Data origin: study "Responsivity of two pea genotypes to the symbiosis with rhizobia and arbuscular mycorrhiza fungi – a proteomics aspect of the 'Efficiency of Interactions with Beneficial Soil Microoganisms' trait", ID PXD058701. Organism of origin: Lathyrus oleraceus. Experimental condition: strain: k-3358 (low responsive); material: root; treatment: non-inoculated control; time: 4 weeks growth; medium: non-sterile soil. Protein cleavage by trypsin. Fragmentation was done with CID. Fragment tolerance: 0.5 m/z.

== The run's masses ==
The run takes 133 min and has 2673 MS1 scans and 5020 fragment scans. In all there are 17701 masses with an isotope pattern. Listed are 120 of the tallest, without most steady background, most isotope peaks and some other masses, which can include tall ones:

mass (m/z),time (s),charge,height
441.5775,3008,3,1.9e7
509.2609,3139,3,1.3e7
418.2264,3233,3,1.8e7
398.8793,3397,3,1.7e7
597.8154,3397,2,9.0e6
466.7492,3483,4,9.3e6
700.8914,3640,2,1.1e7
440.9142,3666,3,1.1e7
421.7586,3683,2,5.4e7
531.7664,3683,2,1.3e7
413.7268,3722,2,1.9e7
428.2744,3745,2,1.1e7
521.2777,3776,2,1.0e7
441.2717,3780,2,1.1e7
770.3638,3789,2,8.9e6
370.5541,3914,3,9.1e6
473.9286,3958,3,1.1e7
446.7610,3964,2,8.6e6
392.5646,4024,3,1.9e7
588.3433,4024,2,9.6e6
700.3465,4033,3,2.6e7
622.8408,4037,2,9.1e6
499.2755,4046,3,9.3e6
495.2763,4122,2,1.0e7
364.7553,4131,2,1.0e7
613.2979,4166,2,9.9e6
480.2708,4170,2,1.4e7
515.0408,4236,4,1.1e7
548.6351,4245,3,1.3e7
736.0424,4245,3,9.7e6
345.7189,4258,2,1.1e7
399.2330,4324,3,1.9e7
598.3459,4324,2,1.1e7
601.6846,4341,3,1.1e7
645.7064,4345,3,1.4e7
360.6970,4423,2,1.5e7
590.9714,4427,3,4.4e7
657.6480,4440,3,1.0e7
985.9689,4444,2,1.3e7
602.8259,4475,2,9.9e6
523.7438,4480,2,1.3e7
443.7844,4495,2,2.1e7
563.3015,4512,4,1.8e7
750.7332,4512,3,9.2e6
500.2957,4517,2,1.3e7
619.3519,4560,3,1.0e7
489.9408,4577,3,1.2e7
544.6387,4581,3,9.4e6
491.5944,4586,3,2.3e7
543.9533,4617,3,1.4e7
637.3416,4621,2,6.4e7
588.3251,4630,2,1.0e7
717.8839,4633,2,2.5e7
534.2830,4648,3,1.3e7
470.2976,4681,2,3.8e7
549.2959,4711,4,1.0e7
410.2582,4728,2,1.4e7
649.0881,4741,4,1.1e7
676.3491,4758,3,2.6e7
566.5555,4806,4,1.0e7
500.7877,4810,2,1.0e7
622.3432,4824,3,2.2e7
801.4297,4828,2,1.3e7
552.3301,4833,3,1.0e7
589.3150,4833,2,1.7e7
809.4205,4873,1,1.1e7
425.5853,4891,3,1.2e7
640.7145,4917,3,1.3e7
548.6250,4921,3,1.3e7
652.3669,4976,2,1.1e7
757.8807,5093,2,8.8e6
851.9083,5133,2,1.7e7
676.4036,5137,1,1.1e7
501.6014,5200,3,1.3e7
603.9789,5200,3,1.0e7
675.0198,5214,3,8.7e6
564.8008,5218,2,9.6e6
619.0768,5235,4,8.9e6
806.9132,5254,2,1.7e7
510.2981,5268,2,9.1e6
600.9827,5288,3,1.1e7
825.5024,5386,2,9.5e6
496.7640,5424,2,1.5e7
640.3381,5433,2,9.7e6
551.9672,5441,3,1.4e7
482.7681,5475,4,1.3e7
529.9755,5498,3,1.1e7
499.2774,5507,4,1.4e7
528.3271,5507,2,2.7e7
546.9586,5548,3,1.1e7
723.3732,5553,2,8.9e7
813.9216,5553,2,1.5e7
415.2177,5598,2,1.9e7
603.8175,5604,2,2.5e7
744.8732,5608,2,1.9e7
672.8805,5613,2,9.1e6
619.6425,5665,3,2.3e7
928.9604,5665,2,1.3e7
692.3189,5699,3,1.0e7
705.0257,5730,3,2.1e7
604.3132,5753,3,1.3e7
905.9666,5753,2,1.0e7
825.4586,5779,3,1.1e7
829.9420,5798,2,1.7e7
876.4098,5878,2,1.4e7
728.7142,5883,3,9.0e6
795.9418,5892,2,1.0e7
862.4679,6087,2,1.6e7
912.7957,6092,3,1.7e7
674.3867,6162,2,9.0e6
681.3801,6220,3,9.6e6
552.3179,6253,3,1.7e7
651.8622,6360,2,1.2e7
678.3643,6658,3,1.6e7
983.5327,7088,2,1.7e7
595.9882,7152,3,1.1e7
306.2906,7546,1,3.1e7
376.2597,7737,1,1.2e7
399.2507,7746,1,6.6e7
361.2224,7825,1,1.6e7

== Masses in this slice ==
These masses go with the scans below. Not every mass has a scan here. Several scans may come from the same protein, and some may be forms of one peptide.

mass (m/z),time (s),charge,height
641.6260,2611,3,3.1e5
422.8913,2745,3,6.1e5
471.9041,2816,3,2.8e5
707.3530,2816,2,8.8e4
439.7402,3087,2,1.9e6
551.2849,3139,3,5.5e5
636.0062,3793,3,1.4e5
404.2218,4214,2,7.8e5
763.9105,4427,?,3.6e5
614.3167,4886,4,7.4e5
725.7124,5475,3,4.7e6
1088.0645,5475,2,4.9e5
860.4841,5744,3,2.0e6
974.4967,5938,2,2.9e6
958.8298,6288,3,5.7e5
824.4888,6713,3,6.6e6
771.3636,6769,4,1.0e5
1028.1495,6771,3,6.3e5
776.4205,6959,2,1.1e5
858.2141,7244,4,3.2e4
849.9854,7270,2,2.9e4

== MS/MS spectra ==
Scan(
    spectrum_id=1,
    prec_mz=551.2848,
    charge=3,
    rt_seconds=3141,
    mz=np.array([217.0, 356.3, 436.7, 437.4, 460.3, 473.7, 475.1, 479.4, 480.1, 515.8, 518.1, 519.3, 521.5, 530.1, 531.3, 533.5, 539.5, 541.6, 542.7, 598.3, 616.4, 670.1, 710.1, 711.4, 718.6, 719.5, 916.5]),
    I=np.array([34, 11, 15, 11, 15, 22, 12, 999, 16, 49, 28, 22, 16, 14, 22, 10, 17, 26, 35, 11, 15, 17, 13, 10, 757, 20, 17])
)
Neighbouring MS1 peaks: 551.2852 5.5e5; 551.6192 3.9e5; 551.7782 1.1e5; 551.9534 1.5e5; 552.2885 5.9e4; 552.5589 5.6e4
Suggested sequence: TDPNQNTGIIIHNSK
Reliability: 90%
Source protein: Pectinesterase (KIW84_076415, A0A9D4VXS1)
What each peak is:
718.6 y13(2+)
479.4 y13(3+)
217.0 b2

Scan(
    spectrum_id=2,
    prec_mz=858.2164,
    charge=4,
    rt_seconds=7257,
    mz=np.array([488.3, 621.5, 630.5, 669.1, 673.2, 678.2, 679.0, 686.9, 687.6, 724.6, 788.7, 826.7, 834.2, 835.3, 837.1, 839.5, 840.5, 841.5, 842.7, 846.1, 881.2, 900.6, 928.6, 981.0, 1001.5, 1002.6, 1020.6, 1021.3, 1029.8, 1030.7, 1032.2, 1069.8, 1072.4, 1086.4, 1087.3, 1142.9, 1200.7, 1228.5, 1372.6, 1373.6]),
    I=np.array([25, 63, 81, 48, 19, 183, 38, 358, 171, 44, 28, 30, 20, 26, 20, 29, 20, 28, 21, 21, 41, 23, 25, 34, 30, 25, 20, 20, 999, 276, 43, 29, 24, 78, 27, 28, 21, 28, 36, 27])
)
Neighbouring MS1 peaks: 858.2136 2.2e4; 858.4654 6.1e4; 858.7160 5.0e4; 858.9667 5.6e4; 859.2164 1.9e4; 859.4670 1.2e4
Suggested sequence: TFSGNRPSVSLLLPSLNAYNVGQLLAIYEHR
Reliability: 60%
Source protein: Glucose-6-phosphate isomerase (KIW84_011990, A0A9D5BGD5), if the peptide is right
What each peak is:
881.2 y15(2+)
1029.8 y18(2+)
630.5 b12(2+)
678.2 b13-H2O(2+)
686.9 y18(3+) or b13(2+)

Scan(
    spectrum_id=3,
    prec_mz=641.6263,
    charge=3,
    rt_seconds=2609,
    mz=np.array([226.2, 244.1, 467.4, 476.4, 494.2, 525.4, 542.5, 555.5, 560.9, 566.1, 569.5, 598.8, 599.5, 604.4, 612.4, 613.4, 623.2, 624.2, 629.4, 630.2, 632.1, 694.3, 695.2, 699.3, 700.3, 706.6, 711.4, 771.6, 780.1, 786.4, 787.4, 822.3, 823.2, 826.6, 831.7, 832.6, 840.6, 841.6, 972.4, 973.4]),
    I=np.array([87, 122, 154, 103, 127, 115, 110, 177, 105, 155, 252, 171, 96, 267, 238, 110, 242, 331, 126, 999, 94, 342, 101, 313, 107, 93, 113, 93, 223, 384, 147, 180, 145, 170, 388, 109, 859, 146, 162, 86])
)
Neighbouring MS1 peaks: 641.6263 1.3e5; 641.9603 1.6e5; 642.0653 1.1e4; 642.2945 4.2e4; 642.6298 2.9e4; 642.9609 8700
Suggested sequence: (ac)-ANHEEAKEWSSSGSHPK
Reliability: 99%
Source protein: inorganic diphosphatase (KIW84_024585, A0A9D4YKK0)
What each peak is:
244.1 y2
612.4 y6
699.3 y7
786.4 y8
972.4 y9
780.1 y14(2+)
566.1 y15(3+)
494.2 b4
623.2 b5
694.3 b6
822.3 b7
476.4 b8(2+)
569.5 b9(2+)
840.6 b15(2+)
613.4 y6 iso1
695.2 b6 iso1
700.3 y7 iso1
787.4 y8 iso1
973.4 y9 iso1

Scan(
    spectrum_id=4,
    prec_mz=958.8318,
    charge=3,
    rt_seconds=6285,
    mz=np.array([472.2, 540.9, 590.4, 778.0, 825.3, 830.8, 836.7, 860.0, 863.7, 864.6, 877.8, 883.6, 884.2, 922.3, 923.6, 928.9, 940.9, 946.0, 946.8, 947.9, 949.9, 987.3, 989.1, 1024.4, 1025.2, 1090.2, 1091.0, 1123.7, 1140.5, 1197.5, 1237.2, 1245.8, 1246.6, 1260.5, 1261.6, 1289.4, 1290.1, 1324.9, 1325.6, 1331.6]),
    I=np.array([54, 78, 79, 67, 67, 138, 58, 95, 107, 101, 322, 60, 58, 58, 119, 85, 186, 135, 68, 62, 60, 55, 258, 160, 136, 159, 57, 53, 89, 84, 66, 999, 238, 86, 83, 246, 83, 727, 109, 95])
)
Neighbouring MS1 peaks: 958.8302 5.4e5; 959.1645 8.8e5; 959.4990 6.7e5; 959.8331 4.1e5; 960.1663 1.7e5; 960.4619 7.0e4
Suggested sequence: LIASPLTMASYGDVLYVPSYESVSRR
Reliability: 99%
Source protein: Complex III subunit II (KIW84_070535, A0A9D4VI25)
What each peak is:
540.9 y9(2+)
590.4 y10(2+)
778.0 y13(2+)
863.7 y15(2+)
946.0 y16(2+)
989.1 y17(2+)
1024.4 y18(2+)
1090.2 y19(2+)
1140.5 y20(2+)
1197.5 y21(2+)
1245.8 y22(2+)
830.8 y22(3+)
1289.4 y23(2+)
860.0 y23(3+)
1324.9 y24(2+)
883.6 y24(3+)
877.8 y24-H2O(3+) or y24-NH3(3+)

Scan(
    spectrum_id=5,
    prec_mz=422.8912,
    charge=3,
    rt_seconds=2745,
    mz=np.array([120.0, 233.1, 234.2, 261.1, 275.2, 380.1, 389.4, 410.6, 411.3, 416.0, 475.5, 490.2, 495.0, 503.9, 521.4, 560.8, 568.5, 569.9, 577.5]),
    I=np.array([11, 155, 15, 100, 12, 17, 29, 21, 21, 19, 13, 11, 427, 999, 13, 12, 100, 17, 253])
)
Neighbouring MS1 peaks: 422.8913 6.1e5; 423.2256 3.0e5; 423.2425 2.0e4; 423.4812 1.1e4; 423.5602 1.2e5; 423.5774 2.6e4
Suggested sequence: LFGGDIDKHHK
Reliability: 99%
Source protein: Bet v I/Major latex protein domain-containing protein (KIW84_044615, A0A9D4XL08)
What each peak is:
389.4 y6(2+)
503.9 y9(2+)
577.5 y10(2+)
261.1 b2
490.2 b5
495.0 y9-H2O(2+)
568.5 y10-H2O(2+)
233.1 a2

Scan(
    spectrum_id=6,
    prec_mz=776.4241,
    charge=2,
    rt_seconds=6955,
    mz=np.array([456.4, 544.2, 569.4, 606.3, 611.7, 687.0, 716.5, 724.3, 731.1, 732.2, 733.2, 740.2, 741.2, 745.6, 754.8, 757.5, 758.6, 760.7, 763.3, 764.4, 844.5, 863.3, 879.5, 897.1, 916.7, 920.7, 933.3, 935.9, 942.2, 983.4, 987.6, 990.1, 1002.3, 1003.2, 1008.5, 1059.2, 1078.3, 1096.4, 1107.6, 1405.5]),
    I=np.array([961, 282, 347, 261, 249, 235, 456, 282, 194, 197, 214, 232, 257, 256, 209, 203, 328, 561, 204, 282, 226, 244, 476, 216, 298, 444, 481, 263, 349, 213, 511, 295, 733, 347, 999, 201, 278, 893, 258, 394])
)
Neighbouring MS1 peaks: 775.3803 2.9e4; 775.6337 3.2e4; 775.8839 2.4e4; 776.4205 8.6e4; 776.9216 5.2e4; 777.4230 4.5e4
Suggested sequence: ESDLVEYFIPLVK
Reliability: 90%
Source protein: Phosphatase PP2A regulatory subunit A/Splicing factor 3B subunit 1-like HEAT repeat domain-containing protein (KIW84_066139, A0A9D4WGY5)
What each peak is:
456.4 y4
569.4 y5
716.5 y6
879.5 y7
1008.5 y8
1107.6 y9
544.2 b5
983.4 b8
1096.4 b9
1405.5 b12

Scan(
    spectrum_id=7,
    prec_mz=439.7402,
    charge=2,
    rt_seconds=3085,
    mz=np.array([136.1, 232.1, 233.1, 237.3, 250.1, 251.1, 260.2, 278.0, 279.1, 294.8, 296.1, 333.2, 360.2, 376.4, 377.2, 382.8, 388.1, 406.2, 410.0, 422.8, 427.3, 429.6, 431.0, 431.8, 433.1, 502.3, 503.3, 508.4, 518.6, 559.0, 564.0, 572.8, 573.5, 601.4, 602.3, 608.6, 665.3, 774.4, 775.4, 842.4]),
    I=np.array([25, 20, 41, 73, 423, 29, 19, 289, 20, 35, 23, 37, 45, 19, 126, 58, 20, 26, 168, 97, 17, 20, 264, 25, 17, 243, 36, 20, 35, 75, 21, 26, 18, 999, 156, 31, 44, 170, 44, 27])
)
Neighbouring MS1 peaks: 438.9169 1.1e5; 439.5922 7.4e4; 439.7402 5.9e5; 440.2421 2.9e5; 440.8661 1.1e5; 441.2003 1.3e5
Suggested sequence: NYVNQLK
Reliability: 99%
Source protein: SCP domain-containing protein (KIW84_015602, A0A9D5BR92)
What each peak is:
502.3 y4
601.4 y5
382.8 y6(2+)
278.0 b2
377.2 b3
360.2 b3-NH3
250.1 a2
431.0 precursor-H2O(2+)
136.1 Imm-Y
503.3 y4 iso1

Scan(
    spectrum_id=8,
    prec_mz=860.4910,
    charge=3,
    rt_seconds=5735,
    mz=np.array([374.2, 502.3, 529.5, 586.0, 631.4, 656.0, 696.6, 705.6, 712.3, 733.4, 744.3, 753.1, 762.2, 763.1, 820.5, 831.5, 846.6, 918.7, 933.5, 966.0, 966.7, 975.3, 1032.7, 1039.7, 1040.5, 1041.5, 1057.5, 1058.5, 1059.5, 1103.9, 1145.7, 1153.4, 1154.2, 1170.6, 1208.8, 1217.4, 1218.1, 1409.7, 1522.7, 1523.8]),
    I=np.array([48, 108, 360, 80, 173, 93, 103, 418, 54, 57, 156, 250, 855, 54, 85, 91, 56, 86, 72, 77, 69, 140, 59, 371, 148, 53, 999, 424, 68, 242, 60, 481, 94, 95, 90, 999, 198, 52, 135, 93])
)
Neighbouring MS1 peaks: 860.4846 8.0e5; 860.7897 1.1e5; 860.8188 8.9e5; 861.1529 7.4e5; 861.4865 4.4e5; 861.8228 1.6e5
Suggested sequence: FTEPTTPKPVVIVLPESLEQVQK
Reliability: 90%
Source protein: FAD-binding PCMH-type domain-containing protein (KIW84_063536, A0A9D4W9T6)
What each peak is:
374.2 y3
502.3 y4
631.4 y5
744.3 y6
831.5 y7
1057.5 y9
529.5 y9(2+)
1170.6 y10
586.0 y10(2+)
656.0 b12(2+)
1409.7 b13
705.6 b13(2+)
1522.7 b14
762.2 b14(2+)
918.7 b17(2+)
975.3 b18(2+)
1039.7 b19(2+)
1103.9 b20(2+)
1153.4 b21(2+)
1217.4 b22(2+)
753.1 b14-H2O(2+)
966.0 b18-H2O(2+)
1058.5 y9 iso1
1523.8 b14 iso1

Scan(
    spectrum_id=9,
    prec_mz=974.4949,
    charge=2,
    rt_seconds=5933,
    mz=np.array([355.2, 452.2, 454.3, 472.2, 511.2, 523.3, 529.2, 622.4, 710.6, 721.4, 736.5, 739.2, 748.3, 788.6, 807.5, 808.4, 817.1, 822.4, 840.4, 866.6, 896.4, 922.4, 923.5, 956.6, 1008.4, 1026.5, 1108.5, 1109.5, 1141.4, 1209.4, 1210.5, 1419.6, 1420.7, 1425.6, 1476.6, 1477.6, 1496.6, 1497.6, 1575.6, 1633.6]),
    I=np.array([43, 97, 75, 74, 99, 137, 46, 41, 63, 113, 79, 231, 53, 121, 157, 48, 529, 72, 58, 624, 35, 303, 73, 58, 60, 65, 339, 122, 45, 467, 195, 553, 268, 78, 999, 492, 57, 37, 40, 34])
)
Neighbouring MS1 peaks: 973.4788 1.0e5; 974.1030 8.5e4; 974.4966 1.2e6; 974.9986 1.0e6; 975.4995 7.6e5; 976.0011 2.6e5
Suggested sequence: SEVGVGPITWDANVASFAK
Reliability: 99%
Source protein: SCP domain-containing protein (KIW84_015602, A0A9D5BR92)
What each peak is:
452.2 y4
523.3 y5
622.4 y6
736.5 y7
807.5 y8
922.4 y9
1108.5 y10
1209.4 y11
1419.6 y13
710.6 y13(2+)
1476.6 y14
1575.6 y15
788.6 y15(2+)
817.1 y16(2+)
866.6 y17(2+)
472.2 b5
529.2 b6
840.4 b9
1026.5 b10
1141.4 b11
1425.6 b14
1496.6 b15
355.2 b4-H2O
454.3 b5-H2O
511.2 b6-H2O
721.4 b8-H2O
822.4 b9-H2O
1008.4 b10-H2O
739.2 b8 or y14(2+)
808.4 y8 iso1
923.5 y9 iso1
1109.5 y10 iso1
1210.5 y11 iso1
1420.7 y13 iso1
1477.6 y14 iso1
1497.6 b15 iso1

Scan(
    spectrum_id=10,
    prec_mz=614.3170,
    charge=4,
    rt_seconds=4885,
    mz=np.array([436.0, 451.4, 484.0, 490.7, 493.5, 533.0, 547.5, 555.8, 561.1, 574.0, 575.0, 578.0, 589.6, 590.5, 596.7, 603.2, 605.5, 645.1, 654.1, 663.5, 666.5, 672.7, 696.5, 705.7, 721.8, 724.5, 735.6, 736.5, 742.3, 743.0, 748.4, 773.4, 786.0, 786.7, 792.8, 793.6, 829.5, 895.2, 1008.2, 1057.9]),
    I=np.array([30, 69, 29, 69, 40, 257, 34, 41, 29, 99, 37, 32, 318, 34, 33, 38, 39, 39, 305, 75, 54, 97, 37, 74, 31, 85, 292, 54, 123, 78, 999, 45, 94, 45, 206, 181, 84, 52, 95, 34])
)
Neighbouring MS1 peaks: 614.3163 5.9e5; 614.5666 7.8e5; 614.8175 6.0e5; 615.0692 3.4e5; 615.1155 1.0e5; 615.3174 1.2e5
Suggested sequence: VIKVPEGFDYELYNRNDINR
Reliability: 99%
Source protein: Probable UDP-arabinopyranose mutase 1 (UPTG, O04300)
What each peak is:
533.0 y8(2+)
589.6 y9(2+)
654.1 y10(2+)
735.6 y11(2+)
792.8 y12(2+)
895.2 y14(2+)
1008.2 y16(2+)
672.7 y16(3+)
748.4 y18(3+)
786.0 y19(3+)
666.5 b6
493.5 b9(2+)
742.3 y18-H2O(3+)

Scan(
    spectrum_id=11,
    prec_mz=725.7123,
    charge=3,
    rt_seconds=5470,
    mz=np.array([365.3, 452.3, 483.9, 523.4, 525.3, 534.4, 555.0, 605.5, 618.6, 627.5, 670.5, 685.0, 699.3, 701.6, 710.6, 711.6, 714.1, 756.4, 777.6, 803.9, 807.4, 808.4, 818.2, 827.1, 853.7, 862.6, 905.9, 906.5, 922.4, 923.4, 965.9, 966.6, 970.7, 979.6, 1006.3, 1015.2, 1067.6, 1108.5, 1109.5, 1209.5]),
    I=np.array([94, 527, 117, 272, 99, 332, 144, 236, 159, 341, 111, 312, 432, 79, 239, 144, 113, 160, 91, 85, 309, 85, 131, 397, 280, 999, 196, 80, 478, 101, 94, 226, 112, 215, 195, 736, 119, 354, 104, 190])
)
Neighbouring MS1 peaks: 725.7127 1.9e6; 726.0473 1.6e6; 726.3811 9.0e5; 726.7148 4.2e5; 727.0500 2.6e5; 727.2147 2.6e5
Against scan 9, the neutral mass is about 227.14 Da heavier. Recurring here: that scan's y4, y5, y8, y9, y10, y11 and y13(2+). Shifted by that mass: that scan's b5 to 699.3 (b7 here), b6 to 756.4 (b8 here), b9 to 1067.6 (b11 here).
Suggested sequence: ARSEVGVGPITWDANVASFAK
Reliability: 99%
Source protein: SCP domain-containing protein (KIW84_015602, A0A9D5BR92)
What each peak is:
365.3 y3
452.3 y4
523.4 y5
807.4 y8
922.4 y9
1108.5 y10
555.0 y10(2+)
1209.5 y11
605.5 y11(2+)
710.6 y13(2+)
699.3 b7
756.4 b8
966.6 b10
483.9 b10(2+)
1067.6 b11
534.4 b11(2+)
627.5 b12(2+)
685.0 b13(2+)
777.6 b15(2+)
827.1 b16(2+)
862.6 b17(2+)
905.9 b18(2+)
979.6 b19(2+)
1015.2 b20(2+)
701.6 y13-H2O(2+)
970.7 b19-H2O(2+)
525.3 b11-H2O(2+) or b5-H2O
808.4 y8 iso1
923.4 y9 iso1
1109.5 y10 iso1

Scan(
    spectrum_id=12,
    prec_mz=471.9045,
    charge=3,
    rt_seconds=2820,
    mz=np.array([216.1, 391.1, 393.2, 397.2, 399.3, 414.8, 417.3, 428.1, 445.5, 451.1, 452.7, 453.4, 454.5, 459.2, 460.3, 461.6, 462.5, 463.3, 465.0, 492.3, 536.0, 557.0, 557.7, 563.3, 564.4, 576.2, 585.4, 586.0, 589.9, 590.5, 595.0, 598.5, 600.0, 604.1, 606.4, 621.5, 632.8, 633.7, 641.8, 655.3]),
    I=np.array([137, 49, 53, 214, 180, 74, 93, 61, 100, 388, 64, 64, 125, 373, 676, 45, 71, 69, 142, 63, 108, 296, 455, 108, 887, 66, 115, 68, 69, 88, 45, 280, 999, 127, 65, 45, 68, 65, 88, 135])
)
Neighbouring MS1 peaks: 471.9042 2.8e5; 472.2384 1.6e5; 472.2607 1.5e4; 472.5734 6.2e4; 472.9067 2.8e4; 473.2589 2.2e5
Suggested sequence: NTAGGANHQAVAFR
Reliability: 99%
Source protein: Pectinesterase (KIW84_076415, A0A9D4VXS1)
What each peak is:
393.2 y3
492.3 y4
563.3 y5
414.8 y7(2+)
536.0 y10(2+)
564.4 y11(2+)
600.0 y12(2+)
216.1 b2
417.3 b9-H2O(2+)

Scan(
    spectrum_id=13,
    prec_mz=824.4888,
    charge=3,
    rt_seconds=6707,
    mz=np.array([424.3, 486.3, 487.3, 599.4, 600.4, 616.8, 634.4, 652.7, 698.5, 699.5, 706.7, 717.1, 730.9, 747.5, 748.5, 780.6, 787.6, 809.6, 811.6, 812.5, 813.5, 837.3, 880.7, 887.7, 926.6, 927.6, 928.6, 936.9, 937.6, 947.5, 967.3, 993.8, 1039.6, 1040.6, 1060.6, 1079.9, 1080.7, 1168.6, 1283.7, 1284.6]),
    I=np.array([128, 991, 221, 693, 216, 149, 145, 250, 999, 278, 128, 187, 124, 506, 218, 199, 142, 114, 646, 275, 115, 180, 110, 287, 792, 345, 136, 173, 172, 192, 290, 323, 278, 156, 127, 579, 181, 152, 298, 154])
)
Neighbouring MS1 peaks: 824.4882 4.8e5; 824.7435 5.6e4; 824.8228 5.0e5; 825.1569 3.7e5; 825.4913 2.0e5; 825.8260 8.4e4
Suggested sequence: (ac)-ASLPKPTPLLKDELDIVIPTIR
Reliability: 99%
Source protein: Probable UDP-arabinopyranose mutase 1 (UPTG, O04300)
What each peak is:
486.3 y4
599.4 y5
698.5 y6
811.6 y7
926.6 y8
1039.6 y9
1168.6 y10
1283.7 y11
706.7 y12(2+)
967.3 y17(2+)
1079.9 y19(2+)
947.5 b9
1060.6 b10
652.7 b12(2+)
717.1 b13(2+)
887.7 b16(2+)
936.9 b17(2+)
993.8 b18(2+)
487.3 y4 iso1
600.4 y5 iso1
699.5 y6 iso1
812.5 y7 iso1
927.6 y8 iso1
1040.6 y9 iso1
1284.6 y11 iso1

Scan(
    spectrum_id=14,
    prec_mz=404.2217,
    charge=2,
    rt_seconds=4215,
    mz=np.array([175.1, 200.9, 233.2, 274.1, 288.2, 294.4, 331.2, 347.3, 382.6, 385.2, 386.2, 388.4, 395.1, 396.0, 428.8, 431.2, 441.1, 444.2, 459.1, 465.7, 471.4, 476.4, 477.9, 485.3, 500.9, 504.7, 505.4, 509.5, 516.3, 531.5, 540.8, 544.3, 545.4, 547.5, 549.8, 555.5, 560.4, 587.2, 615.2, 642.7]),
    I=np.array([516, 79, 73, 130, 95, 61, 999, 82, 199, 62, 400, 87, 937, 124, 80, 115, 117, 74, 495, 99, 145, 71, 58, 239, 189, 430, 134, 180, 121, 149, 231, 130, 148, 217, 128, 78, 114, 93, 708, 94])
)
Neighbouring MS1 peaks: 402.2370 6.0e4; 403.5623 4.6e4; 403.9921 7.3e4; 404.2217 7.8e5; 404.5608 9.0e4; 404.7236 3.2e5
Suggested sequence: EFSLGVR
Reliability: 90%
Source protein: FAD-binding PCMH-type domain-containing protein (KIW84_063536, A0A9D4W9T6)
What each peak is:
175.1 y1
274.1 y2
331.2 y3
444.2 y4
531.5 y5
459.1 b4-H2O
516.3 b5-H2O
395.1 precursor-H2O(2+)

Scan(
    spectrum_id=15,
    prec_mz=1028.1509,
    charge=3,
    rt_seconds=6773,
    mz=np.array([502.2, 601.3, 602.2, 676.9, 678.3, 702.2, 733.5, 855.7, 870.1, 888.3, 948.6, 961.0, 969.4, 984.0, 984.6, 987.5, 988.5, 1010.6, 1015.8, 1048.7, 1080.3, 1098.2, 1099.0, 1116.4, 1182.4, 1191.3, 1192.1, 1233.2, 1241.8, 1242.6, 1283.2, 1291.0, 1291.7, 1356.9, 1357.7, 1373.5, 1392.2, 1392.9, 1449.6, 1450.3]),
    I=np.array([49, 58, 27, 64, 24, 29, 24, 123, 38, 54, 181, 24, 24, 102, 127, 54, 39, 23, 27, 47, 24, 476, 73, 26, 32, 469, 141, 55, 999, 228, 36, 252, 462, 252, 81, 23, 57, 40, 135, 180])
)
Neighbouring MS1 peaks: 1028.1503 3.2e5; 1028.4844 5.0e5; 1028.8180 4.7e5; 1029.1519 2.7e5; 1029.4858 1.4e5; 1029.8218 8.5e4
Suggested sequence: LADAMVTWVEAWDEINNNKSEETTSTK
Reliability: 99%
Source protein: Probable UDP-arabinopyranose mutase 1 (UPTG, O04300)
What each peak is:
1010.6 y9
676.9 y12(2+)
733.5 y13(2+)
855.7 y15(2+)
948.6 y16(2+)
984.0 y17(2+)
1048.7 y18(2+)
1098.2 y19(2+)
1191.3 y20(2+)
1241.8 y21(2+)
1291.0 y22(2+)
1356.9 y23(2+)
1392.2 y24(2+)
1449.6 y25(2+)
502.2 b5
601.3 b6
702.2 b7
888.3 b8
987.5 b9
1116.4 b10
1373.5 b12
969.4 b9-H2O
602.2 b6 iso1
988.5 b9 iso1

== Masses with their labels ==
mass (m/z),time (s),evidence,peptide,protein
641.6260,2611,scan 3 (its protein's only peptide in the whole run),(ac)-ANHEEAKEWSSSGSHPK,inorganic diphosphatase (A0A9D4YKK0) (rests on one peptide)
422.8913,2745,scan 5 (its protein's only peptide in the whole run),LFGGDIDKHHK,Bet v I/Major latex protein domain-containing protein (A0A9D4XL08) (rests on one peptide)
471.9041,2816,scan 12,NTAGGANHQAVAFR,Pectinesterase (A0A9D4VXS1)
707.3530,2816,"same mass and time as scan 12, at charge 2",NTAGGANHQAVAFR,Pectinesterase (A0A9D4VXS1)
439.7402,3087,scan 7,NYVNQLK,SCP domain-containing protein (A0A9D5BR92)
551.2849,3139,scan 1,TDPNQNTGIIIHNSK,Pectinesterase (A0A9D4VXS1)
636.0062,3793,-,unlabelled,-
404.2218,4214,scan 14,EFSLGVR,FAD-binding PCMH-type domain-containing protein (A0A9D4W9T6)
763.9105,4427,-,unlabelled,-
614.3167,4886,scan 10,VIKVPEGFDYELYNRNDINR,UPTG
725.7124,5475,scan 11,ARSEVGVGPITWDANVASFAK,SCP domain-containing protein (A0A9D5BR92)
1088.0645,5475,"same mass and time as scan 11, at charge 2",ARSEVGVGPITWDANVASFAK,SCP domain-containing protein (A0A9D5BR92)
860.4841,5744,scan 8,FTEPTTPKPVVIVLPESLEQVQK,FAD-binding PCMH-type domain-containing protein (A0A9D4W9T6)
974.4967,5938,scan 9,SEVGVGPITWDANVASFAK,SCP domain-containing protein (A0A9D5BR92)
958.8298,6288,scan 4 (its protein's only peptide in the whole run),LIASPLTMASYGDVLYVPSYESVSRR,Complex III subunit II (A0A9D4VI25) (rests on one peptide)
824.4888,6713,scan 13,(ac)-ASLPKPTPLLKDELDIVIPTIR,UPTG
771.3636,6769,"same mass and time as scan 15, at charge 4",LADAMVTWVEAWDEINNNKSEETTSTK,UPTG
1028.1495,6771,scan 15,LADAMVTWVEAWDEINNNKSEETTSTK,UPTG
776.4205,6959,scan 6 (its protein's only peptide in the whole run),ESDLVEYFIPLVK,Phosphatase PP2A regulatory subunit A/Splicing factor 3B subunit 1-like HEAT repeat domain-containing protein (A0A9D4WGY5) (rests on one peptide)
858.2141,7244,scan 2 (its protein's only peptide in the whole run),TFSGNRPSVSLLLPSLNAYNVGQLLAIYEHR (uncertain),"Glucose-6-phosphate isomerase (A0A9D5BGD5), if the peptide is right (rests on one peptide)"
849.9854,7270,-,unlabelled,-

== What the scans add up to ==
- Scans 1 and 12: 2 peptides of Pectinesterase (KIW84_076415, A0A9D4VXS1). These scans cover residues 299-312 and 384-398 of its 510 residues.
- Scans 7, 9 and 11: 3 peptides of SCP domain-containing protein (KIW84_015602, A0A9D5BR92). These scans cover residues 17-44 of its 157 residues.
- Scans 8 and 14: 2 peptides of FAD-binding PCMH-type domain-containing protein (KIW84_063536, A0A9D4W9T6). These scans cover residues 74-96 and 103-109 of its 551 residues.
- Scans 10, 13 and 15: 3 peptides of Probable UDP-arabinopyranose mutase 1 (UPTG, O04300). These scans cover residues 2-23, 51-70 and 330-356 of its 364 residues.